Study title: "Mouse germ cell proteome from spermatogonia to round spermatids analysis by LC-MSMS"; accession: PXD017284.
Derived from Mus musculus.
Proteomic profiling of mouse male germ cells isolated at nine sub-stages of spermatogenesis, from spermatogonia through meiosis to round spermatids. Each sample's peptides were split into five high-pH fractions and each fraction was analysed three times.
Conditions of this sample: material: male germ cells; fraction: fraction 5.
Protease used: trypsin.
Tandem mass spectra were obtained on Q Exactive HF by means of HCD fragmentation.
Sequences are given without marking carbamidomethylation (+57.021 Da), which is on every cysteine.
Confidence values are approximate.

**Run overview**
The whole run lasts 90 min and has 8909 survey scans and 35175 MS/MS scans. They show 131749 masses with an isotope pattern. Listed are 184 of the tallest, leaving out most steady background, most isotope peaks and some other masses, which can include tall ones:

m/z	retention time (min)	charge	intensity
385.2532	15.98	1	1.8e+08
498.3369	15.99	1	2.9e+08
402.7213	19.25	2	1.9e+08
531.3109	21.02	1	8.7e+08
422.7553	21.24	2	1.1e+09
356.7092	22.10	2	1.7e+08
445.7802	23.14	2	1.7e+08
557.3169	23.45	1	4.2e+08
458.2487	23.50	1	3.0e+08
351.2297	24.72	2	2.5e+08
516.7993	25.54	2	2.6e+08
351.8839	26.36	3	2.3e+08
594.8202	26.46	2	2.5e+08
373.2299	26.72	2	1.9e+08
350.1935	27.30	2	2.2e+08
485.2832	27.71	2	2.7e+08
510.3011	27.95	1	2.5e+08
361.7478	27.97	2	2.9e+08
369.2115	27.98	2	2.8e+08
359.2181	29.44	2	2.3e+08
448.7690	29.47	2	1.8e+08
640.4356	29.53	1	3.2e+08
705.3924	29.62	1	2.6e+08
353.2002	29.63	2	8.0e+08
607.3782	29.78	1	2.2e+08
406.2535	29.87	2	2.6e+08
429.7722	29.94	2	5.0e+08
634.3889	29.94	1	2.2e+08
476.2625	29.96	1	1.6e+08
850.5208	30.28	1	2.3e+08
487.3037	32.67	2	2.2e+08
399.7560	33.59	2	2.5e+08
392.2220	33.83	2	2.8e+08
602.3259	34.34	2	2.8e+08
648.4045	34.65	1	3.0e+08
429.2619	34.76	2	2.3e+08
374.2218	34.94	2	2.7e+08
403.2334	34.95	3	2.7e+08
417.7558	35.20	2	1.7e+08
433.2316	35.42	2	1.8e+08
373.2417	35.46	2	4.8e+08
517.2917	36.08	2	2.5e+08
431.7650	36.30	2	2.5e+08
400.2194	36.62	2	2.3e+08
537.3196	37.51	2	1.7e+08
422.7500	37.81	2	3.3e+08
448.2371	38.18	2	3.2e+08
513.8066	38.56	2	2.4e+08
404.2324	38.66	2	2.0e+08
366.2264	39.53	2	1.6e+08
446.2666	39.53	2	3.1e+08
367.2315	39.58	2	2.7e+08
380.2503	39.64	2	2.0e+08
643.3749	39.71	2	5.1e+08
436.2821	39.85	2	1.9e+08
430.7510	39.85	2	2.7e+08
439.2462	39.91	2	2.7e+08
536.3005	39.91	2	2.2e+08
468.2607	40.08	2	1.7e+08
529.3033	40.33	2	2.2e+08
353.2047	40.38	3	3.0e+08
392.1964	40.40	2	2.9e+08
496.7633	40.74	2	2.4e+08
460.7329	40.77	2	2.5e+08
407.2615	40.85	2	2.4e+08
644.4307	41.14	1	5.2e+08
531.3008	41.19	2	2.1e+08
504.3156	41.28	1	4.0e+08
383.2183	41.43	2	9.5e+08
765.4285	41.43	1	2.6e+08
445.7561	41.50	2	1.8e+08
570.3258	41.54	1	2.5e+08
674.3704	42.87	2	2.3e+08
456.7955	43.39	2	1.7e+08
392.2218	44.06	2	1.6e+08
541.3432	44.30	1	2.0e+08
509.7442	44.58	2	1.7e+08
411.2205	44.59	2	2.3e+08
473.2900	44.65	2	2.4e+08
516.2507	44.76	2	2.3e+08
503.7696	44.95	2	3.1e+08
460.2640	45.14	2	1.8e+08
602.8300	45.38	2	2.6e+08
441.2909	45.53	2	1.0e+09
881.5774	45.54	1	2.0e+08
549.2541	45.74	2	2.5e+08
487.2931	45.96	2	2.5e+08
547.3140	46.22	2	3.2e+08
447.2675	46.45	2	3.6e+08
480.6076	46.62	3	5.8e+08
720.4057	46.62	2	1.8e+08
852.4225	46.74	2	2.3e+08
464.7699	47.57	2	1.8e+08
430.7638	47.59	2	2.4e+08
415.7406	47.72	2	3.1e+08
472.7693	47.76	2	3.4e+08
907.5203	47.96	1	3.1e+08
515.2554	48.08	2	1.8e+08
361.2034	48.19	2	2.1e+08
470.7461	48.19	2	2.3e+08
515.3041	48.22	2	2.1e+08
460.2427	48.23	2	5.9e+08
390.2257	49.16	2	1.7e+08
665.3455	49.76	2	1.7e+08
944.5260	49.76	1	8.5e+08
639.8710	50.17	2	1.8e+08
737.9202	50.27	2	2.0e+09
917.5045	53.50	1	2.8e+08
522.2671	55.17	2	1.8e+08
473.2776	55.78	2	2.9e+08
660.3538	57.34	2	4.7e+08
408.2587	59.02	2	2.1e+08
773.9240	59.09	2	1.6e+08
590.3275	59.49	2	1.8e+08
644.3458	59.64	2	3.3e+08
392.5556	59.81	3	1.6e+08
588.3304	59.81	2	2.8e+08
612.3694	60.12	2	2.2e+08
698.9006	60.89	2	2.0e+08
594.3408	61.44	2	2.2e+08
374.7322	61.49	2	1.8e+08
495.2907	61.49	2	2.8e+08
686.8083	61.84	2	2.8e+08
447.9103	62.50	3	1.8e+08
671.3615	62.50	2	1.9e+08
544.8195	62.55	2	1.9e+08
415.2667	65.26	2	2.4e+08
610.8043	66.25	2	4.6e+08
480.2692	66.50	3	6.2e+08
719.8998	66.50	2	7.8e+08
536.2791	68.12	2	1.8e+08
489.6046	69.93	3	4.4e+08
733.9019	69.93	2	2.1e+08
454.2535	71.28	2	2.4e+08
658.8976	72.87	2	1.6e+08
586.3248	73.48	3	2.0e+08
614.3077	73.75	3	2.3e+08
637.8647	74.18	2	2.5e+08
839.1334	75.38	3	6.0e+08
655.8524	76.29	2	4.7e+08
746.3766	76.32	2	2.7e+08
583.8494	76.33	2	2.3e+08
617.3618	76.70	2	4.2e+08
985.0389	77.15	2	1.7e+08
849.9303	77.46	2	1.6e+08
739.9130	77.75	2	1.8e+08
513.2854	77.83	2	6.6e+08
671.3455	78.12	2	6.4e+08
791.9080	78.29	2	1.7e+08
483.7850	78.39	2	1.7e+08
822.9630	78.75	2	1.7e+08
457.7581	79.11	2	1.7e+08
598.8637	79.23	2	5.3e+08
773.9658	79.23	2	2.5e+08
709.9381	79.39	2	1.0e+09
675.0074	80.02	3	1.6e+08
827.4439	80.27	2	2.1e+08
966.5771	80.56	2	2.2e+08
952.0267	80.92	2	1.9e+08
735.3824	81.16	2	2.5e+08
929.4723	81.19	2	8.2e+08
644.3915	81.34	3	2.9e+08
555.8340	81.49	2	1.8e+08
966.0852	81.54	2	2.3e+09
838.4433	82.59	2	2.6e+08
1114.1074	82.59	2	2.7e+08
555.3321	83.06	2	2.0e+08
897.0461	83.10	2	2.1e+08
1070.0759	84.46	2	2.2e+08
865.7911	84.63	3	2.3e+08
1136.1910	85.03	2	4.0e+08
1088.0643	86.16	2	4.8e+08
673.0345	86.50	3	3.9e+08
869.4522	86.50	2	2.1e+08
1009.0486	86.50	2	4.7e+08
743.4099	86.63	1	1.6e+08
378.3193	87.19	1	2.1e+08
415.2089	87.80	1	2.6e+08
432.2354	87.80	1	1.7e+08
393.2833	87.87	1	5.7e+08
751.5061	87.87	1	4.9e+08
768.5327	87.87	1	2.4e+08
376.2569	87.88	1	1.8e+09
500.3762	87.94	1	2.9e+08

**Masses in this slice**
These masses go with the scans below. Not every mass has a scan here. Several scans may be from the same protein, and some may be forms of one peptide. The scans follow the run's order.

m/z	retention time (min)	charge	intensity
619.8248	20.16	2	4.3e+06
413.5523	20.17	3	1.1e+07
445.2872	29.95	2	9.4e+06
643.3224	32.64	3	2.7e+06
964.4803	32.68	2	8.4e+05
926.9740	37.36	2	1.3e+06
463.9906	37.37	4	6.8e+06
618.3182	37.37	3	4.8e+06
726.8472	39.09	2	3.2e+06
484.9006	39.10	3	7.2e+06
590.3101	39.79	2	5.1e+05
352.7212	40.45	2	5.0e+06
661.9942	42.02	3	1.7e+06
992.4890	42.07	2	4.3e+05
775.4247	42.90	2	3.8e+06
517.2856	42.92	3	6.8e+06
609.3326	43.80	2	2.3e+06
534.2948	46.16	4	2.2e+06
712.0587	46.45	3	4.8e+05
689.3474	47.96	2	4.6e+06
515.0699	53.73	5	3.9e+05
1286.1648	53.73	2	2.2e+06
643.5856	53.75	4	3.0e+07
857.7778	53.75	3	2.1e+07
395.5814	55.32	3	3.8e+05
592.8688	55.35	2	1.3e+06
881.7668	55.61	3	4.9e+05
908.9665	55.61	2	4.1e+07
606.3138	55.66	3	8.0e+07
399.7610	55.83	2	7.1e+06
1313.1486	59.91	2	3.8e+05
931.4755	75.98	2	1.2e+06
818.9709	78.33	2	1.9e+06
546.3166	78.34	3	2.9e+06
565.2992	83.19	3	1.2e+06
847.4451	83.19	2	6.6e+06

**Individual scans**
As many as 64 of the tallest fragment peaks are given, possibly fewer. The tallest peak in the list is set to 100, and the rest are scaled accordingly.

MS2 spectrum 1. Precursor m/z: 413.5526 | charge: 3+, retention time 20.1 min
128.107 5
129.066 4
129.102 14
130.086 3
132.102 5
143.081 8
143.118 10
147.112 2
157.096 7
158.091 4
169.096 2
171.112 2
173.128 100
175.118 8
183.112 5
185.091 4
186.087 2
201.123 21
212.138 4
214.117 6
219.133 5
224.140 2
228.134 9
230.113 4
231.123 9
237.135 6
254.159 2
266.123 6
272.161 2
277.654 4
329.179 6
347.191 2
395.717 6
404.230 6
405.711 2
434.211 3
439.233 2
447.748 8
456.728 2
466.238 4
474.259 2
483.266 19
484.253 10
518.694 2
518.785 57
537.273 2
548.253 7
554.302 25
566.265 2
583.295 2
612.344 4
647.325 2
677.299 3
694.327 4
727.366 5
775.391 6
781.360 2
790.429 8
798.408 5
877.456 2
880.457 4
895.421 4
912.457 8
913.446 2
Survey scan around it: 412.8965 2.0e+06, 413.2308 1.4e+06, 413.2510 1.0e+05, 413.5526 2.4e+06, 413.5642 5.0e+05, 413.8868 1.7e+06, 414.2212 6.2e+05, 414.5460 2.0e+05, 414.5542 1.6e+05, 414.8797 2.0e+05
Candidate: VGAVNADKHQSL
Est. probability: 99%
Not ruled out: -
Protein: Protein disulfide-isomerase A6 (Pdia6, Q922R8)
Matched peaks:
y1 132.102
y2 219.133
y3 347.191
y4 484.253
y5 612.344
y6 727.366
y7 798.408
y8 912.457
y8^2 456.728
b2 157.096
b3 228.134
y2-18 201.123
y3-18 329.179
y4-18 466.238
y8-17 895.421
a2 129.102

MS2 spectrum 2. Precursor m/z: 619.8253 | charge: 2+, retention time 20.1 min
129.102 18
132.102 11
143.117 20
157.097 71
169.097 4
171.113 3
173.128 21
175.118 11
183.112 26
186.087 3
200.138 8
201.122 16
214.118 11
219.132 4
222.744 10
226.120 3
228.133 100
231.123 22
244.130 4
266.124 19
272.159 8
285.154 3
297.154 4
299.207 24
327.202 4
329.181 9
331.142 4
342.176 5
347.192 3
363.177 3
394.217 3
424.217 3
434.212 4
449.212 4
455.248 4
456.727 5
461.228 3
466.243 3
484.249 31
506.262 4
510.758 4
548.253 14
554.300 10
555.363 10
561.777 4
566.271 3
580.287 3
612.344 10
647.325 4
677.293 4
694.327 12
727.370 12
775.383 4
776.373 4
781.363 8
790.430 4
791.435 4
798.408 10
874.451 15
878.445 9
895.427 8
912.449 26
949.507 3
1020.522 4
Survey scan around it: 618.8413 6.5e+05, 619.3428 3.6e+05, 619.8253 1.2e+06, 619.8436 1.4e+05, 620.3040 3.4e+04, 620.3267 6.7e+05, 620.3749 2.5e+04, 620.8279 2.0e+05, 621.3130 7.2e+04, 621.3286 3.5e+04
Same neutral mass as scan 1, at another charge and at about the same time. Shared peaks include scan 1's y2, y3, y4, y5, y6, y7, y8 and y8^2.
Candidate: VGAVNADKHQSL
Est. probability: 99%
Not ruled out: -
Protein: Protein disulfide-isomerase A6 (Pdia6, Q922R8)
Matched peaks:
y1 132.102
y2 219.132
y3 347.192
y4 484.249
y5 612.344
y6 727.370
y7 798.408
y8 912.449
y8^2 456.727
y9^2 506.262
b2 157.097
b3 228.133
b4 327.202
b10 1020.522
b10^2 510.758
y2-18 201.122
y3-18 329.181
y4-18 466.243
y8-17 895.427
y11-17^2 561.777
b5-17 424.217
b9-18 874.451
a2 129.102
a3 200.138
a4 299.207
internal AV-28 143.117
internal AV 171.113
internal NA 186.087
internal VN 214.118
internal DK 244.130
internal HQ 266.124
internal AVN 285.154
internal GAVN 342.176
internal KHQ 394.217

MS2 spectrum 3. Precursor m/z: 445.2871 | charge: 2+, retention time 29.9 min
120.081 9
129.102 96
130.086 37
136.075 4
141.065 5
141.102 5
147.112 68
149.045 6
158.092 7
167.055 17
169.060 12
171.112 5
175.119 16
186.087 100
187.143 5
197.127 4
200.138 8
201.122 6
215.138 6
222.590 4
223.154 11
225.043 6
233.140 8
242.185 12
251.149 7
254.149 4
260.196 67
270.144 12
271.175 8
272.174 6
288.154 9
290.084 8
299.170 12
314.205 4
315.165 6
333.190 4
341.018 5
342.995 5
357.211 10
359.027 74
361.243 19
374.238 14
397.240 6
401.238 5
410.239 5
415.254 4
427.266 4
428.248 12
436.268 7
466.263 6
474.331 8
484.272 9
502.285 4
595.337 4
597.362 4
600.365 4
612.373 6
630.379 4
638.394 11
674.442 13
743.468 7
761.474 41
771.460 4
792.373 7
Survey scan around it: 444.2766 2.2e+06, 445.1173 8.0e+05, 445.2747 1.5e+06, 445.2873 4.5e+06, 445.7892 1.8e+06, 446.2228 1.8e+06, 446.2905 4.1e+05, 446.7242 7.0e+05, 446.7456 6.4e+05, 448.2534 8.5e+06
Candidate: KSSLLTLK
Est. probability: 99%
Not ruled out: -
Protein: Origin recognition complex subunit 1 (Orc1, Q9Z1N2)
Matched peaks:
y1 147.112
y2 260.196
y3 361.243
y4 474.331
y6 674.442
y7 761.474
b6 630.379
b7 743.468
y1-18 129.102
y1-17 130.086
y2-18 242.185
b6-18 612.373
internal SSL-18 270.144
internal SSL 288.154
internal SLL 314.205
internal SSLL 401.238
internal SLLT 415.254

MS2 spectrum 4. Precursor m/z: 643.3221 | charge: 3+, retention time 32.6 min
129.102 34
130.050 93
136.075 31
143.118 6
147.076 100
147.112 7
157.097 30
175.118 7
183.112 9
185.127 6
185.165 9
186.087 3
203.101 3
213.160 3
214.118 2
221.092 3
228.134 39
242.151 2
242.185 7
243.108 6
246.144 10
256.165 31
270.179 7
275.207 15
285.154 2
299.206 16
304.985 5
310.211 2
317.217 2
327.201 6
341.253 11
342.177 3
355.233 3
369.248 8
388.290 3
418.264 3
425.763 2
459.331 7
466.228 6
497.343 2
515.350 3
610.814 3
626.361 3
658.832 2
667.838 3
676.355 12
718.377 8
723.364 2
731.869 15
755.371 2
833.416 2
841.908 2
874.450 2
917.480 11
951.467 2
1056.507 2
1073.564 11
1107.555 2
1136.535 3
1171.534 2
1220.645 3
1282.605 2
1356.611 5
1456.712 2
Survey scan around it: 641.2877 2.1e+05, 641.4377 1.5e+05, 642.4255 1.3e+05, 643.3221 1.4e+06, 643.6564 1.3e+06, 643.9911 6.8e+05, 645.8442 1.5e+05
Compared with scan 2, the neutral mass is about 689.31 Da heavier. Recurring here: scan 2's b2, b3 and b4.
Candidate: VGAVNADKHQSLGGQYGVQ
Est. probability: 99%
Not ruled out: -
Protein: Protein disulfide-isomerase A6 (Pdia6, Q922R8)
Matched peaks:
y1 147.076
y2 246.144
y4 466.228
b2 157.097
b3 228.134
b4 327.201
b11 1107.555
b12 1220.645
b12^2 610.814
b14^2 667.838
b15^2 731.869
b17^2 841.908
y1-17 130.050
y3-18 285.154
b9-18 874.450
b14-18^2 658.832
b15-17^2 723.364
a2 129.102
a4 299.206
internal NA 186.087
internal VN 214.118
internal YG 221.092
internal GGQ 243.108
internal GAVN 342.177
Imm-Y 136.075

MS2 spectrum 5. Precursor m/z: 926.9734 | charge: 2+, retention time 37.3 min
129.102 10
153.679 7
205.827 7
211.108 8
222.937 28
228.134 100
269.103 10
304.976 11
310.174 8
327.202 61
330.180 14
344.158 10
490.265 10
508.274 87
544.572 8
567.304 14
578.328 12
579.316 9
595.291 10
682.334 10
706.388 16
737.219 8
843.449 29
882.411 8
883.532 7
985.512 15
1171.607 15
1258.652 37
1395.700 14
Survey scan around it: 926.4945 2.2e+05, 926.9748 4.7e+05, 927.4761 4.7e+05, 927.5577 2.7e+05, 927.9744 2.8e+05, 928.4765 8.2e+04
Candidate: VQVMHSSVAAHQNFGLK
Est. probability: 99%
Not ruled out: -
Protein: E3 ubiquitin-protein ligase UBR2 (Ubr2, Q6WKZ8)
Matched peaks:
y5 578.328
y6 706.388
y7 843.449
y9 985.512
y11 1171.607
y12 1258.652
y13 1395.700
b2 228.134
b3 327.202
b5 595.291
b6 682.334
y1-18 129.102
b2-17 211.108
b3-17 310.174
a5 567.304

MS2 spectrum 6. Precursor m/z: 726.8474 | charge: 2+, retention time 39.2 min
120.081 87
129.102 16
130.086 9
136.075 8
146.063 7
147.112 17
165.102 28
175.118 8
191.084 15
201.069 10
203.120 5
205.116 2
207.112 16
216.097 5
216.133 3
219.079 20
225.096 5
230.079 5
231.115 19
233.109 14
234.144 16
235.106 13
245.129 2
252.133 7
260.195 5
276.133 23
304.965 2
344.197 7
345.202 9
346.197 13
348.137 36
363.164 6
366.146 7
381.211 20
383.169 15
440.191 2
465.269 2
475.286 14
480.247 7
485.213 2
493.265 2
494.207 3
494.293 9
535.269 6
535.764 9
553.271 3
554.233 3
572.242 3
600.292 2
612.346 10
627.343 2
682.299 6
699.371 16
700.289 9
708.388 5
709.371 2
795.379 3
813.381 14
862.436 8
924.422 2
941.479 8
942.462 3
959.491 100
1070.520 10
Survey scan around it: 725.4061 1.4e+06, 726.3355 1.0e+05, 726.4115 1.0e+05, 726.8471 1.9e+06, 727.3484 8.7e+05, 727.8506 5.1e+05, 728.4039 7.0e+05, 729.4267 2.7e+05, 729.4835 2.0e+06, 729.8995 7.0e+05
Candidate: MSFQPYSHSQLK
Est. probability: 99%
Not ruled out: -
Protein: Origin recognition complex subunit 1 (Orc1, Q9Z1N2)
Matched peaks:
y1 147.112
y2 260.195
y4 475.286
y5 612.346
y6 699.371
y7 862.436
y8 959.491
y8^2 480.247
b2 219.079
b3 366.146
b4 494.207
y1-18 129.102
y1-17 130.086
y8-18 941.479
y8-17 942.462
y9-17 1070.520
y9-18^2 535.269
y9-17^2 535.764
b2-18 201.069
b3-18 348.137
a2 191.084
internal SF-28 207.112
internal SQ 216.097
internal SH 225.096
internal SF 235.106
internal FQ 276.133
internal SFQ 363.164
internal PYSH 485.213
internal PYSHS 572.242
Imm-F 120.081
Imm-Y 136.075

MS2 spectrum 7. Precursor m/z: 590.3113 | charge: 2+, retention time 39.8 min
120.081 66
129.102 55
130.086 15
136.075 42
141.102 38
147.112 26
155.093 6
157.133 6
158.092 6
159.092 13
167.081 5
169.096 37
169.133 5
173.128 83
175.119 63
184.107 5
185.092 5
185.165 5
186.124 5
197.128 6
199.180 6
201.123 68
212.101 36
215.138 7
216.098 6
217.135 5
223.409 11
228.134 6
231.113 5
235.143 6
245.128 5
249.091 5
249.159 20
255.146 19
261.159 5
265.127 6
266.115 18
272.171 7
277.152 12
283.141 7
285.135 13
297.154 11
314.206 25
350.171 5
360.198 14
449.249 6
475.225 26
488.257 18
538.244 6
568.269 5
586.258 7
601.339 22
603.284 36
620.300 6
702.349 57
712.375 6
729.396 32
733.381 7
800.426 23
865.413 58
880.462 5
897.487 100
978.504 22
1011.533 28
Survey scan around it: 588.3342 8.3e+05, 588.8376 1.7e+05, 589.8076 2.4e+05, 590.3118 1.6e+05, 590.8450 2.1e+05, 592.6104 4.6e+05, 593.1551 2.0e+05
Candidate: APNPAQLQGQR
Est. probability: 99%
Not ruled out: -
Protein: Transcriptional repressor p66-beta (Gatad2b, Q8VHR5)
Matched peaks:
y1 175.119
y3 360.198
y4 488.257
y5 601.339
y6 729.396
y7 800.426
y8 897.487
y8^2 449.249
y9 1011.533
b2 169.096
b3 283.141
y1-17 158.092
y6-17 712.375
y8-17 880.462
b3-18 265.127
b3-17 266.115
a2 141.102
a3 255.146
internal PAQ 297.154

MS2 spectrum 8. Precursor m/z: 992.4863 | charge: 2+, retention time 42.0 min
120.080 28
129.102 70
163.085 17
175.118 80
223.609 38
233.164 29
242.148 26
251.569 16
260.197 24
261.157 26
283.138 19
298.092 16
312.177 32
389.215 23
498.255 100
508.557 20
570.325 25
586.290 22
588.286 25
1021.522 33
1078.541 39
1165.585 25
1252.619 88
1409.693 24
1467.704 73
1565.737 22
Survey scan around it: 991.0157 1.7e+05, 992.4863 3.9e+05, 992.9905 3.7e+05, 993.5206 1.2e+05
Candidate: FLQQSQSSGPGQAAVWHR
Est. probability: 99%
Not ruled out: -
Protein: 26S proteasome non-ATPase regulatory subunit 13 (Psmd13, Q9WVJ2)
Matched peaks:
y1 175.118
y2 312.177
y3 498.255
y9 1021.522
y10 1078.541
y11 1165.585
y12 1252.619
y14 1467.704
b2 261.157
b3 389.215
b5-18 586.290
a2 233.164
internal LQ 242.148
internal PGQ 283.138
Imm-F 120.080

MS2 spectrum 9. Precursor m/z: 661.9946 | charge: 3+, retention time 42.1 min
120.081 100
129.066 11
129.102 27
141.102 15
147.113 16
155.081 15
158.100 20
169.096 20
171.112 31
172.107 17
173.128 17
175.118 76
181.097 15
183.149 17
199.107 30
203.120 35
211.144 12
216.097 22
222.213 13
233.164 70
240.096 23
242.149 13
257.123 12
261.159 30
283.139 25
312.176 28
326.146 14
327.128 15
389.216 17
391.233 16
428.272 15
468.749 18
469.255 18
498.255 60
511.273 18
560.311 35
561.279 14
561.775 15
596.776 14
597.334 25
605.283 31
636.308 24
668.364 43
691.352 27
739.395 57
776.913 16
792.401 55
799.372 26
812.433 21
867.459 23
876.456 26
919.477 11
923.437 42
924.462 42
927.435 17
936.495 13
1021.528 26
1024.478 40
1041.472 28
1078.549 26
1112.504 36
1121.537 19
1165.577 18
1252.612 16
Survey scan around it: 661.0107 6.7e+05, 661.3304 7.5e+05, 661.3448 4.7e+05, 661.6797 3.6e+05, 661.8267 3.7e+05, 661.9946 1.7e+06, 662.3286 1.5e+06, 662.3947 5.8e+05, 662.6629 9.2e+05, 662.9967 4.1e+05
Same neutral mass as scan 8, in a different charge state and at about the same time. Recurring here: that scan's b3, y1, y2, y3, y9, y10, y11 and y12.
Candidate: FLQQSQSSGPGQAAVWHR
Est. probability: 99%
Not ruled out: -
Protein: 26S proteasome non-ATPase regulatory subunit 13 (Psmd13, Q9WVJ2)
Matched peaks:
y1 175.118
y2 312.176
y3 498.255
y5 668.364
y6 739.395
y7 867.459
y9 1021.528
y9^2 511.273
y10 1078.549
y11 1165.577
y12 1252.612
b2 261.159
b3 389.216
a2 233.164
internal GP 155.081
internal AV 171.112
internal QS 216.097
internal LQ 242.149
internal QQ 257.123
internal PGQ 283.139
Imm-F 120.081

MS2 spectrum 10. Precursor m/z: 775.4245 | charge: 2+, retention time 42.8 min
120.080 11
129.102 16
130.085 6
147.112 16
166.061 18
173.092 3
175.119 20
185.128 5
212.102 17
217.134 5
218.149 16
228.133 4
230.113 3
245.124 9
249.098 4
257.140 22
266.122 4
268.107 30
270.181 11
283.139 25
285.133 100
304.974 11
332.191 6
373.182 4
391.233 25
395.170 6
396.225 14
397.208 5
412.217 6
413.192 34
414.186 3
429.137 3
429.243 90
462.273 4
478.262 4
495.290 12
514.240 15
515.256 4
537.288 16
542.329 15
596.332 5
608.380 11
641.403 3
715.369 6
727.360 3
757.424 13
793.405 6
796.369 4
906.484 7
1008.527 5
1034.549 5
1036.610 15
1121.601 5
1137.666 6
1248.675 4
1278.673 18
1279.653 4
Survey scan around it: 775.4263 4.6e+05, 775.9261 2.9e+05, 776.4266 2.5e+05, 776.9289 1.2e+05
Candidate: FHQTPANIVIPNAK
Est. probability: 99%
Not ruled out: -
Protein: Origin recognition complex subunit 1 (Orc1, Q9Z1N2)
Matched peaks:
y1 147.112
y2 218.149
y3 332.191
y4 429.243
y5 542.329
y6 641.403
y10 1036.610
y11 1137.666
b2 285.133
b3 413.192
b4 514.240
b7 796.369
b9 1008.527
b10 1121.601
y1-18 129.102
y1-17 130.085
y4-17 412.217
y12-17 1248.675
a2 257.140
internal PN 212.102
internal NI 228.133
internal QT 230.113
internal HQ 266.122
internal PAN 283.139
internal PANI 396.225
internal PANIV 495.290
Imm-F 120.080

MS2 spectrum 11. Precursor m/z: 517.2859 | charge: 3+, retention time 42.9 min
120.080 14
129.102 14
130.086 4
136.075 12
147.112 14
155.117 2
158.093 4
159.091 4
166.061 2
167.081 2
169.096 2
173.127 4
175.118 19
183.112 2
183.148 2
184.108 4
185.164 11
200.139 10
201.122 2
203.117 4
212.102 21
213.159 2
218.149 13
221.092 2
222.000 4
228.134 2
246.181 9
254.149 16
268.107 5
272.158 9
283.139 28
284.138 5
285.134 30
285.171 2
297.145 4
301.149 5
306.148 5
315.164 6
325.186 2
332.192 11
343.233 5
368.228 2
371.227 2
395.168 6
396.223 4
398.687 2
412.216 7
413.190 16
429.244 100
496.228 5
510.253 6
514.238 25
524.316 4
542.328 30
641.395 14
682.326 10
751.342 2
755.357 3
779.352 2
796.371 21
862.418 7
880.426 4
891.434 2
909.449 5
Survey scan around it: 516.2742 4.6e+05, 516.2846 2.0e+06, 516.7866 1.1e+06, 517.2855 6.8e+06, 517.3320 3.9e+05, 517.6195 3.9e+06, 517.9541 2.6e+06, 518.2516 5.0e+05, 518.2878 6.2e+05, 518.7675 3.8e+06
Same neutral mass as scan 10, at another charge and at about the same time. Recurring here: that scan's b4, b7, y1, y2, y3, y4, y5 and y6.
Candidate: FHQTPANIVIPNAK
Est. probability: 99%
Not ruled out: -
Protein: Origin recognition complex subunit 1 (Orc1, Q9Z1N2)
Matched peaks:
y1 147.112
y2 218.149
y3 332.192
y4 429.244
y5 542.328
y6 641.395
b2 285.134
b3 413.190
b4 514.238
b5^2 306.148
b6 682.326
b7 796.371
b7^2 398.687
b8 909.449
y1-18 129.102
y1-17 130.086
y2-18 200.139
y2-17 201.122
y3-17 315.164
y4-17 412.216
b4-18 496.228
b5-18^2 297.145
b7-17 779.352
b8-18 891.434
internal PA 169.096
internal PN-28 184.108
internal IV-28 185.164
internal PN 212.102
internal IV 213.159
internal NI 228.134
internal PAN 283.139
internal IPN 325.186
internal PANI 396.223
Imm-F 120.080

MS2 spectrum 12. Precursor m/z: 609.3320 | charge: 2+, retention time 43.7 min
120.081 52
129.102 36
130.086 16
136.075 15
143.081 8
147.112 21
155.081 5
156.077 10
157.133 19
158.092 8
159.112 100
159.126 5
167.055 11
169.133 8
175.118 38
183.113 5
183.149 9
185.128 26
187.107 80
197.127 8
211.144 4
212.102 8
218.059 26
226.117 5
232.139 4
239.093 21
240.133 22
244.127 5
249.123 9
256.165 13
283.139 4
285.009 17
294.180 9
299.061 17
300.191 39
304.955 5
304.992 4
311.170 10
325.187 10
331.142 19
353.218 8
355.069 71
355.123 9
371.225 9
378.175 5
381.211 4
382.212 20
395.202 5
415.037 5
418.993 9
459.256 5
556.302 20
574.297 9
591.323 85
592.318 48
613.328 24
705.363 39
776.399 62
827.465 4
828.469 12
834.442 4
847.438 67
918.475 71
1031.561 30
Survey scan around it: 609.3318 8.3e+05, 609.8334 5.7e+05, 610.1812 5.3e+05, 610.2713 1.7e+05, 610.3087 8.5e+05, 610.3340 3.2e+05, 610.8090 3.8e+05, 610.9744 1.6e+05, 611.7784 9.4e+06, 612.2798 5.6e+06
Candidate: SVLAAANPVYGR
Est. probability: 99%
Not ruled out: -
Protein: DNA replication licensing factor MCM3 (Mcm3, P25206)
Matched peaks:
y1 175.118
y2 232.139
y3 395.202
y5 591.323
y6 705.363
y7 776.399
y8 847.438
y9 918.475
y10 1031.561
b2 187.107
b3 300.191
b4 371.225
y1-17 158.092
y3-17 378.175
y5-17 574.297
b4-18 353.218
a2 159.112
internal AA 143.081
internal LA-28 157.133
internal PV-28 169.133
internal LA 185.128
internal PV 197.127
internal NP 212.102
internal LAA 256.165
internal ANP 283.139
internal NPV 311.170
Imm-Y 136.075

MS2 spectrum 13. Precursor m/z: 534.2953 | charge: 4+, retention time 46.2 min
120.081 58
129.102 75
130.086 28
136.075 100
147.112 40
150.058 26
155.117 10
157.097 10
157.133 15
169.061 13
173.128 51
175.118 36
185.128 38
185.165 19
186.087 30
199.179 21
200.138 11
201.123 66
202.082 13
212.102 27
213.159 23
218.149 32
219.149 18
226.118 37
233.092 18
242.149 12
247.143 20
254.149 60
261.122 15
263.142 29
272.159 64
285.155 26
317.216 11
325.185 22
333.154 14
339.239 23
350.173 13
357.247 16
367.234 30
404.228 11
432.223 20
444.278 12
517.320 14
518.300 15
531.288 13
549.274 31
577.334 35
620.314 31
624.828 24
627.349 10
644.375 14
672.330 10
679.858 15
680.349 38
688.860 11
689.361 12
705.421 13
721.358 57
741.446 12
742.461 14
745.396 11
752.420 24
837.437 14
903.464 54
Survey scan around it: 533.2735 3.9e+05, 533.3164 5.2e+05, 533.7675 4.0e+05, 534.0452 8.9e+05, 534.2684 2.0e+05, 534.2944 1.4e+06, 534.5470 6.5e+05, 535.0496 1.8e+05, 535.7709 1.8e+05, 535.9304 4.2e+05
Candidate: VGQFVLIQGEDNKKPYVAK picked at isotope +1
Est. probability: 99%
Not ruled out: -
Protein: Origin recognition complex subunit 1 (Orc1, Q9Z1N2)
Matched peaks:
y1 147.112
y2 218.149
y3 317.216
y5 577.334
y6 705.421
y11^2 624.828
y12^2 688.860
y13^2 745.396
b2 157.097
b3 285.155
b4 432.223
b5 531.288
b6 644.375
y1-17 130.086
y2-18 200.138
y2-17 201.123
y12-18^2 679.858
y12-17^2 680.349
b6-17 627.349
a2 129.102
a4 404.228
internal GQF 333.154
Imm-F 120.081
Imm-Y 136.075
y12^2 isotope 689.361

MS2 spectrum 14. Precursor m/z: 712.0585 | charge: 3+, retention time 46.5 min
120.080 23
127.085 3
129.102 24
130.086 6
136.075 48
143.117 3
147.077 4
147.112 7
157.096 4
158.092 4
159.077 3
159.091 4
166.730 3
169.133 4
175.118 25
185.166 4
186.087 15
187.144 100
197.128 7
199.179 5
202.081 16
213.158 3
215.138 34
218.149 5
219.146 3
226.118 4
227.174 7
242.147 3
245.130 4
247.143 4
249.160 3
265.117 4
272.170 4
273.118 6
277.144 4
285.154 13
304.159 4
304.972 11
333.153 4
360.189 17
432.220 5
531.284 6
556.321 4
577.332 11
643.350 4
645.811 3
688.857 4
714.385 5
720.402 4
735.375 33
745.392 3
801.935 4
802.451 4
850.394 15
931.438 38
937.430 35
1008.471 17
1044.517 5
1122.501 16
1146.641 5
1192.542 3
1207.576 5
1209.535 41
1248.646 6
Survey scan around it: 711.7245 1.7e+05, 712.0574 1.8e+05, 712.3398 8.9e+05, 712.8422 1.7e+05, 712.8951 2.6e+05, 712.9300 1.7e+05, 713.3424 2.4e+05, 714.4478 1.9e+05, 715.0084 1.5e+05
Candidate: VGQFVLIQGEDNKKPYVAK picked at isotope +1
Est. probability: 98%
Not ruled out: -
Protein: Origin recognition complex subunit 1 (Orc1, Q9Z1N2)
Matched peaks:
y1 147.112
y2 218.149
y5 577.332
y11 1248.646
y12^2 688.857
y13^2 745.392
y14^2 801.935
b2 157.096
b3 285.154
b4 432.220
b5 531.284
y1-17 130.086
a2 129.102
internal GQF 333.153
internal PYV 360.189
Imm-F 120.080
Imm-Y 136.075

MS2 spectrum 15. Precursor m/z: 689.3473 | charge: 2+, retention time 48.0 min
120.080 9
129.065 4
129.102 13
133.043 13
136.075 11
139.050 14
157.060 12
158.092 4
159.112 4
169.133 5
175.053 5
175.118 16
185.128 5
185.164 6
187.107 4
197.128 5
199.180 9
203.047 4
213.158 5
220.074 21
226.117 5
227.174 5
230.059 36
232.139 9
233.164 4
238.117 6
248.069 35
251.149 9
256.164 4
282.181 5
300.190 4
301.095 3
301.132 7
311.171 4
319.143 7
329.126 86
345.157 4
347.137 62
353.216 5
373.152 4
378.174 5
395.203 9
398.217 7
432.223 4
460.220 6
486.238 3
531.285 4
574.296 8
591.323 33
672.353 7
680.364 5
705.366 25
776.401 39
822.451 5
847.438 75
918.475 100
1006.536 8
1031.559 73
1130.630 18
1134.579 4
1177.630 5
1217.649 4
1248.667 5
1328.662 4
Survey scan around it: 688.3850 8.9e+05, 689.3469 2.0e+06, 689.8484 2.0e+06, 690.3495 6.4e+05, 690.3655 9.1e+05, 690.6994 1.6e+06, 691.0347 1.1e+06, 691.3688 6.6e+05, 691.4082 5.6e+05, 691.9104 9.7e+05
Relative to scan 12, the neutral mass is about 160.03 Da heavier. Shared peaks include scan 12's y2, y3, y5, y6, y7, y8, y9 and y10. Shifted by that mass: that scan's b2 to 347.137 (b3 here), b3 to 460.220 (b4 here).
Candidate: CSVLAAANPVYGR
Est. probability: 99%
Not ruled out: -
Protein: DNA replication licensing factor MCM3 (Mcm3, P25206)
Matched peaks:
y1 175.118
y2 232.139
y3 395.203
y5 591.323
y6 705.366
y7 776.401
y8 847.438
y9 918.475
y10 1031.559
y11 1130.630
y12 1217.649
b2 248.069
b3 347.137
b4 460.220
y1-17 158.092
y3-17 378.174
y5-17 574.296
b2-18 230.059
b3-18 329.126
a1 133.043
a2 220.074
a3 319.143
a4 432.223
internal SV-28 159.112
internal PV-28 169.133
internal LA 185.128
internal VL-28 185.164
internal SV 187.107
internal PV 197.128
internal VL 213.158
internal LAA 256.164
internal SVL-18 282.181
internal SVL 300.190
internal NPV 311.171
Imm-Y 136.075

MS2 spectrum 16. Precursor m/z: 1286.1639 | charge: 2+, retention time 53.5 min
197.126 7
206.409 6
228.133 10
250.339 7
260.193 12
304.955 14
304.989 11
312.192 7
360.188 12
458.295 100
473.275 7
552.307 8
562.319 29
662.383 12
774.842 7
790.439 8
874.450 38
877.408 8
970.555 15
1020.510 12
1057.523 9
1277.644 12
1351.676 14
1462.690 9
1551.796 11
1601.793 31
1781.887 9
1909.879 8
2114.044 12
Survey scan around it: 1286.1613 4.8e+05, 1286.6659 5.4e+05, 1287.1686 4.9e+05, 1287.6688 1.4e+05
Against scan 2, this peptide measures about 1332.68 Da heavier. Recurring here: scan 2's b3 and b10. Moved by the same mass: that scan's y2 to 1551.796 (y15 here).
Candidate: VGAVNADKHQSLGGQYGVQGFPTIK
Est. probability: 90%
Not ruled out: -
Protein: Protein disulfide-isomerase A6 (Pdia6, Q922R8)
Matched peaks:
y2 260.193
y4 458.295
y6 662.383
y7 790.439
y13 1351.676
y15 1551.796
b3 228.133
b10 1020.510
b13 1277.644
b18 1781.887
b21 2114.044
b21^2 1057.523
b9-18 874.450
internal PTI 312.192

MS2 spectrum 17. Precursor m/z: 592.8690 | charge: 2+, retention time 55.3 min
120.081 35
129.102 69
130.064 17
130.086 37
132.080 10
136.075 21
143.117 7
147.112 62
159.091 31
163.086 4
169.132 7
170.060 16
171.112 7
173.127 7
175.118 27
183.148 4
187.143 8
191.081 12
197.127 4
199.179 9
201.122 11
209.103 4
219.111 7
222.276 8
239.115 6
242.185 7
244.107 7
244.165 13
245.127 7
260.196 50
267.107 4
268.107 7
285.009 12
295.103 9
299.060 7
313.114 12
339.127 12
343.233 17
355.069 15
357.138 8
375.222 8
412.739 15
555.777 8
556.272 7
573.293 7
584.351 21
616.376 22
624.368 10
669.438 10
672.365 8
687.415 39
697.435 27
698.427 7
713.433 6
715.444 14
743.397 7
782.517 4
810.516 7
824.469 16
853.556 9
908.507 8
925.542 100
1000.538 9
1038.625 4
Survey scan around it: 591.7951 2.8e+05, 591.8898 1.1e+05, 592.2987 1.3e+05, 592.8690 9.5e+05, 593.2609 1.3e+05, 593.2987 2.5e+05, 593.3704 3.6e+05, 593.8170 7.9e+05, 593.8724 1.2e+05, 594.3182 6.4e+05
Candidate: RVQSLILDLK
Est. probability: 98%
Not ruled out: -
Protein: E3 ubiquitin-protein ligase UBR2 (Ubr2, Q6WKZ8)
Matched peaks:
y1 147.112
y2 260.196
y3 375.222
b5 584.351
b6 697.435
b7 810.516
b8 925.542
b9 1038.625
y1-18 129.102
y1-17 130.086
y2-18 242.185
a6 669.438
a7 782.517

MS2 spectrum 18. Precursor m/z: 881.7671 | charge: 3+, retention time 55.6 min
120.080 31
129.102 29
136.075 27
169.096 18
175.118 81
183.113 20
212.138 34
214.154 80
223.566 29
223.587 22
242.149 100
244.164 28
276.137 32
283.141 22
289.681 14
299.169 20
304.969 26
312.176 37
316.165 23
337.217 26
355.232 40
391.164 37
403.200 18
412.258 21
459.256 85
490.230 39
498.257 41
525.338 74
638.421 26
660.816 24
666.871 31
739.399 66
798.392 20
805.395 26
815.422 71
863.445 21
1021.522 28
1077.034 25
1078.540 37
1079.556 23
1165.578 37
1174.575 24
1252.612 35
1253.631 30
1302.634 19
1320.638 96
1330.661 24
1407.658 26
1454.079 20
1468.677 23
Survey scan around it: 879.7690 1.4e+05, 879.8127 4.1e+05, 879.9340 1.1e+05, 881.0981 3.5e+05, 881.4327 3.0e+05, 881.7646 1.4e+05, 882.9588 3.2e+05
Candidate: M(+15.99)KDVPAFLQQSQSSGPGQAAVWHR picked at isotope +2
Est. probability: 98%
Not ruled out: -
Protein: 26S proteasome non-ATPase regulatory subunit 13 (Psmd13, Q9WVJ2)
Matched peaks:
y1 175.118
y2 312.176
y3 498.257
y4^2 299.169
y6 739.399
y9 1021.522
y10 1078.540
y11 1165.578
y12 1252.612
y15^2 798.392
b2 276.137
b3 391.164
b4 490.230
b7 805.395
b7^2 403.200
b10 1174.575
b2-64 212.138
internal AAV 242.149
internal PGQ 283.141
internal PAF 316.165
Imm-F 120.080

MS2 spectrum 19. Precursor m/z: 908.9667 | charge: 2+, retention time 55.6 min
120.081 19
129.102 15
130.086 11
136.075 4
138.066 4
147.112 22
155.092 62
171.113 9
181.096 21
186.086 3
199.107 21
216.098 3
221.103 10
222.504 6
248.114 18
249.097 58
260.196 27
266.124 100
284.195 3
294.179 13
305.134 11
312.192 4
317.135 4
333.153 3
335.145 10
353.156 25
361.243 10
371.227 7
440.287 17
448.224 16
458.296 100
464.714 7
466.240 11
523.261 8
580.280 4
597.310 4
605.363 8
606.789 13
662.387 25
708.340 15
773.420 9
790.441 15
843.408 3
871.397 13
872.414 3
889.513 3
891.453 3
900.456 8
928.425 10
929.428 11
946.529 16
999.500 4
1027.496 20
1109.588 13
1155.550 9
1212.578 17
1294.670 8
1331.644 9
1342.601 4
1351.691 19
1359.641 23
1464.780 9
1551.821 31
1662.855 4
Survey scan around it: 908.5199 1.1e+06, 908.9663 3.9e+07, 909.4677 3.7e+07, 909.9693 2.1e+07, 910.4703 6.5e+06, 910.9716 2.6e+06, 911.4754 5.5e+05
Relative to scan 16, the neutral mass is about 754.39 Da lighter. Shared peaks include scan 16's y2, y4, y6, y7, y13 and y15. Shifted by that mass: that scan's b10 to 266.124 (b2 here), b13 to 523.261 (b5 here), b18 to 1027.496 (b10 here), b21 to 1359.641 (b13 here).
Candidate: HQSLGGQYGVQGFPTIK
Est. probability: 99%
Not ruled out: -
Protein: Protein disulfide-isomerase A6 (Pdia6, Q922R8)
Matched peaks:
y1 147.112
y2 260.196
y3 361.243
y4 458.296
y5 605.363
y6 662.387
y7 790.441
y8 889.513
y9 946.529
y10 1109.588
y12 1294.670
y13 1351.691
y14 1464.780
y15 1551.821
b2 266.124
b3 353.156
b4 466.240
b5 523.261
b6 580.280
b7 708.340
b8 871.397
b9 928.425
b9^2 464.714
b10 1027.496
b11 1155.550
b12 1212.578
b12^2 606.789
b13 1359.641
y1-18 129.102
y1-17 130.086
y4-18 440.287
y7-17 773.420
y16-17 1662.855
b2-18 248.114
b2-17 249.097
b3-18 335.145
b4-18 448.224
b13-17 1342.601
a8 843.408
a10 999.500
a13 1331.644
p-17^2 900.456
internal LG 171.113
internal PT-18 181.096
internal GQ 186.086
internal PT 199.107
internal QS 216.098
internal PTI-18 294.179
internal PTI 312.192
internal QGF 333.153
Imm-F 120.081
Imm-Y 136.075
b9 isotope 929.428

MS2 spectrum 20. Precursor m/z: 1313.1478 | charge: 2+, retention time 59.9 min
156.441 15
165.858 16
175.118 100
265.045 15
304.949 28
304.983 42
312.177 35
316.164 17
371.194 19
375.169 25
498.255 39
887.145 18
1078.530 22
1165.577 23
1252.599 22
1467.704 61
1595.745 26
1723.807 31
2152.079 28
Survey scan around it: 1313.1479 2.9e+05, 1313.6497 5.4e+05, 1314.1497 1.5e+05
Against scan 9, this peptide measures about 641.32 Da heavier. The peaks in common include that scan's y1, y2, y3, y11 and y12.
Candidate: MKDVPAFLQQSQSSGPGQAAVWHR
Est. probability: 90%
Not ruled out: -
Protein: 26S proteasome non-ATPase regulatory subunit 13 (Psmd13, Q9WVJ2)
Matched peaks:
y1 175.118
y2 312.177
y3 498.255
y11 1165.577
y12 1252.599
y14 1467.704
y15 1595.745
y16 1723.807
y20 2152.079
b3 375.169
internal PAF 316.164

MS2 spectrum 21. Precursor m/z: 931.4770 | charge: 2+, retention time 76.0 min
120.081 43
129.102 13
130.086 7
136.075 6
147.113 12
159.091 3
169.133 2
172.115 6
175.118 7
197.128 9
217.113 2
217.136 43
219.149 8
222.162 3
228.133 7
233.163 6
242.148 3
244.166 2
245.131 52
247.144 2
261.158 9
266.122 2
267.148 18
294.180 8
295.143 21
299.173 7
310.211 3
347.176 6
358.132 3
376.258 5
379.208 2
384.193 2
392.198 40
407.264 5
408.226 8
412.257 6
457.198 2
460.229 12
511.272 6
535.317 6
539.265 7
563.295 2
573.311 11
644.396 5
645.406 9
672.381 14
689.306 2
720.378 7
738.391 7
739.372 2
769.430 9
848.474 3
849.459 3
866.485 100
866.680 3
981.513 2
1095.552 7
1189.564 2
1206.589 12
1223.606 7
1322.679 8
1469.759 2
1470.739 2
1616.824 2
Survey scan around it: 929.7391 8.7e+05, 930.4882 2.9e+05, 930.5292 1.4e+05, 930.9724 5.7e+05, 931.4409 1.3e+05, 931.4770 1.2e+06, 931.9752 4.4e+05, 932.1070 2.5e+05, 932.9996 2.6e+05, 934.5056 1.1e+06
Candidate: MLFFVQNDPPHQLFK picked at isotope +1
Est. probability: 99%
Not ruled out: -
Protein: Dyslexia-associated protein KIAA0319-like protein (Kiaa0319l, Q8K135)
Matched peaks:
y1 147.113
y2 294.180
y3 407.264
y4 535.317
y5 672.381
y6 769.430
y7 866.485
y8 981.513
y9 1095.552
y10 1223.606
y11 1322.679
y12 1469.759
y13 1616.824
b2 245.131
b3 392.198
b4 539.265
b10 1189.564
y1-18 129.102
y1-17 130.086
y7-17 849.459
y10-17 1206.589
a2 217.136
a4 511.272
internal FV-28 219.149
internal VQ 228.133
internal LF-28 233.163
internal QL 242.148
internal FV 247.144
internal LF 261.158
internal HQ 266.122
internal FF-28 267.148
internal FF 295.143
internal QND 358.132
internal HQL 379.208
internal LFF 408.226
internal PPHQ 460.229
internal PPHQL 573.311
internal PPHQLF 720.378
Imm-F 120.081

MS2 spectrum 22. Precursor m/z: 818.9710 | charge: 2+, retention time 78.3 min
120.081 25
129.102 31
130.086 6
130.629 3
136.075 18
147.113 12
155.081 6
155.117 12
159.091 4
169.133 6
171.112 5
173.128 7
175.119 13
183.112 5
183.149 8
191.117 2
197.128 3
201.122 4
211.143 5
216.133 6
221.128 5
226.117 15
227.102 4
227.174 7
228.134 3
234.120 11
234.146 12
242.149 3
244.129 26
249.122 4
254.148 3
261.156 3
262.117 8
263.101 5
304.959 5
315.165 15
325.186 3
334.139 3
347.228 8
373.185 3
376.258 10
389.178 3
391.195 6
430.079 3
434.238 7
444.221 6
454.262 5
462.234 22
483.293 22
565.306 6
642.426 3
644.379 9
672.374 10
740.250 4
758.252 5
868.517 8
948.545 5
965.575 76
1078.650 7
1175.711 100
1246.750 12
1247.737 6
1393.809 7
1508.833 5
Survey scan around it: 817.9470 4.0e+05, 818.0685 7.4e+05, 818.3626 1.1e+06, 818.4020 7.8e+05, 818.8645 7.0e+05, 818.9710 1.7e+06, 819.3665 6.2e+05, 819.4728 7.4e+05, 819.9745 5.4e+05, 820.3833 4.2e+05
Candidate: KDFAPLPPEVLAALR
Est. probability: 99%
Not ruled out: -
Protein: Origin recognition complex subunit 1 (Orc1, Q9Z1N2)
Matched peaks:
y1 175.119
y6 642.426
y8 868.517
y9 965.575
y9^2 483.293
y10 1078.650
y11 1175.711
y12 1246.750
y13 1393.809
y14 1508.833
b2 244.129
b3 391.195
b4 462.234
b6 672.374
y9-17 948.545
b2-18 226.117
b2-17 227.102
b3-18 373.185
b4-18 444.221
a2 216.133
a4 434.238
a6 644.379
internal PL-28 183.149
internal PL 211.143
internal DF 263.101
internal DFA 334.139
Imm-F 120.081

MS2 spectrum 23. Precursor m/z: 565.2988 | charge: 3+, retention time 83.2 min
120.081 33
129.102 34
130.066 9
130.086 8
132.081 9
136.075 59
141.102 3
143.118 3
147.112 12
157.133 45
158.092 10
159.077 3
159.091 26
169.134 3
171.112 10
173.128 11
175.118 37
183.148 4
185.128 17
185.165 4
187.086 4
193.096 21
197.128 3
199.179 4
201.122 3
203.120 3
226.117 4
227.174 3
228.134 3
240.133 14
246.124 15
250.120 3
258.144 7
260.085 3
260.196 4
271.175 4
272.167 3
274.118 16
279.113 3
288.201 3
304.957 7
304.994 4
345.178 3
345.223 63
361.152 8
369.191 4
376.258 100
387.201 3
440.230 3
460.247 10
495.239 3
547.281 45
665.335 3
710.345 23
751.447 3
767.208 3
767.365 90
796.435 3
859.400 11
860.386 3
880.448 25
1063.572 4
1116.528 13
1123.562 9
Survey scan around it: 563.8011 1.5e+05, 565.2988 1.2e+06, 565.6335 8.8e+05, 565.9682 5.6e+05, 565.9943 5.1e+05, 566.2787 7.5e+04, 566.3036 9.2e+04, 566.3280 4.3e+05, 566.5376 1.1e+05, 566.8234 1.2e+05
Candidate: ALSWLGSVIGYSDGLR
Est. probability: 99%
Not ruled out: -
Protein: E3 ubiquitin-protein ligase UBR2 (Ubr2, Q6WKZ8)
Matched peaks:
y1 175.118
y2 288.201
y3 345.223
y4 460.247
y5 547.281
y6 710.345
y7 767.365
y8 880.448
y11 1123.562
b2 185.128
y1-17 158.092
y2-17 271.175
b4-18 440.230
b8-18 796.435
a2 157.133
internal LG-28 143.118
internal LG 171.112
internal LS-28 173.128
internal LS 201.122
internal LGS-18 240.133
internal SW-28 246.124
internal LGS 258.144
internal SDG 260.085
internal SW 274.118
internal LSW-18 369.191
internal LSW 387.201
Imm-Y 136.075
Imm-W 159.091

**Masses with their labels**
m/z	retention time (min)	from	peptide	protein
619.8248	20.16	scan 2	VGAVNADKHQSL	Pdia6
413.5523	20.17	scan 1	VGAVNADKHQSL	Pdia6
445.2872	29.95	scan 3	KSSLLTLK	Orc1
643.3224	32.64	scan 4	VGAVNADKHQSLGGQYGVQ	Pdia6
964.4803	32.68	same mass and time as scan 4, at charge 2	VGAVNADKHQSLGGQYGVQ	Pdia6
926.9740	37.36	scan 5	VQVMHSSVAAHQNFGLK	Ubr2
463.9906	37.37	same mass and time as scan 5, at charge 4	VQVMHSSVAAHQNFGLK	Ubr2
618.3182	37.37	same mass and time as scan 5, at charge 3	VQVMHSSVAAHQNFGLK	Ubr2
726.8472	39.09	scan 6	MSFQPYSHSQLK	Orc1
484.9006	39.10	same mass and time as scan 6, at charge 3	MSFQPYSHSQLK	Orc1
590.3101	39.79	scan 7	APNPAQLQGQR	Gatad2b
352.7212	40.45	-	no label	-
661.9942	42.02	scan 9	FLQQSQSSGPGQAAVWHR	Psmd13
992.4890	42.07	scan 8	FLQQSQSSGPGQAAVWHR	Psmd13
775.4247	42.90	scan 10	FHQTPANIVIPNAK	Orc1
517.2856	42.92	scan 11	FHQTPANIVIPNAK	Orc1
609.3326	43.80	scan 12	SVLAAANPVYGR	Mcm3
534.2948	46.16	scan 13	VGQFVLIQGEDNKKPYVAK picked at isotope +1	Orc1
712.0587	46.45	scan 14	VGQFVLIQGEDNKKPYVAK picked at isotope +1	Orc1
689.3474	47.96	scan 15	CSVLAAANPVYGR	Mcm3
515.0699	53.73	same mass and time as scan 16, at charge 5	VGAVNADKHQSLGGQYGVQGFPTIK	Pdia6
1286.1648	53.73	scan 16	VGAVNADKHQSLGGQYGVQGFPTIK	Pdia6
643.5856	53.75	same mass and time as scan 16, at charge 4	VGAVNADKHQSLGGQYGVQGFPTIK	Pdia6
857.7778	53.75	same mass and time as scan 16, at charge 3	VGAVNADKHQSLGGQYGVQGFPTIK	Pdia6
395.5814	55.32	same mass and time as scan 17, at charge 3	RVQSLILDLK	Ubr2
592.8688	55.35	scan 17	RVQSLILDLK	Ubr2
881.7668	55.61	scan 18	M(+15.99)KDVPAFLQQSQSSGPGQAAVWHR picked at isotope +2	Psmd13
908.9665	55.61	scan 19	HQSLGGQYGVQGFPTIK	Pdia6
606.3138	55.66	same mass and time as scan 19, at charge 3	HQSLGGQYGVQGFPTIK	Pdia6
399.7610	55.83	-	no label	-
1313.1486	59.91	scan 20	MKDVPAFLQQSQSSGPGQAAVWHR	Psmd13
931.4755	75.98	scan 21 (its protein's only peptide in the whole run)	MLFFVQNDPPHQLFK picked at isotope +1	Kiaa0319l (rests on one peptide)
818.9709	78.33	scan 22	KDFAPLPPEVLAALR	Orc1
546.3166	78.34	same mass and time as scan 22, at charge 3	KDFAPLPPEVLAALR	Orc1
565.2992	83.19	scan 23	ALSWLGSVIGYSDGLR	Ubr2
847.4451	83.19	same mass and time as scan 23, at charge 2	ALSWLGSVIGYSDGLR	Ubr2

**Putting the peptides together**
- Scans 1, 2, 4, 16 and 19: 4 peptides of Protein disulfide-isomerase A6 (Pdia6, Q922R8). These scans cover residues 78-102 of its 440 residues.
- Scans 3, 6, 10, 11, 13, 14 and 22: 5 peptides of Origin recognition complex subunit 1 (Orc1, Q9Z1N2). These scans cover residues 48-66, 162-176, 219-232, 375-382 and 655-666 of its 840 residues.
- Scans 5, 17 and 23: 3 peptides of E3 ubiquitin-protein ligase UBR2 (Ubr2, Q6WKZ8). These scans cover residues 300-332 and 473-482 of its 1755 residues.
- Scans 8, 9, 18 and 20: 2 peptides of 26S proteasome non-ATPase regulatory subunit 13 (Psmd13, Q9WVJ2). These scans cover residues 1-24 of its 376 residues.
- Scans 12 and 15: 2 peptides of DNA replication licensing factor MCM3 (Mcm3, P25206). These scans cover residues 446-458 of its 812 residues.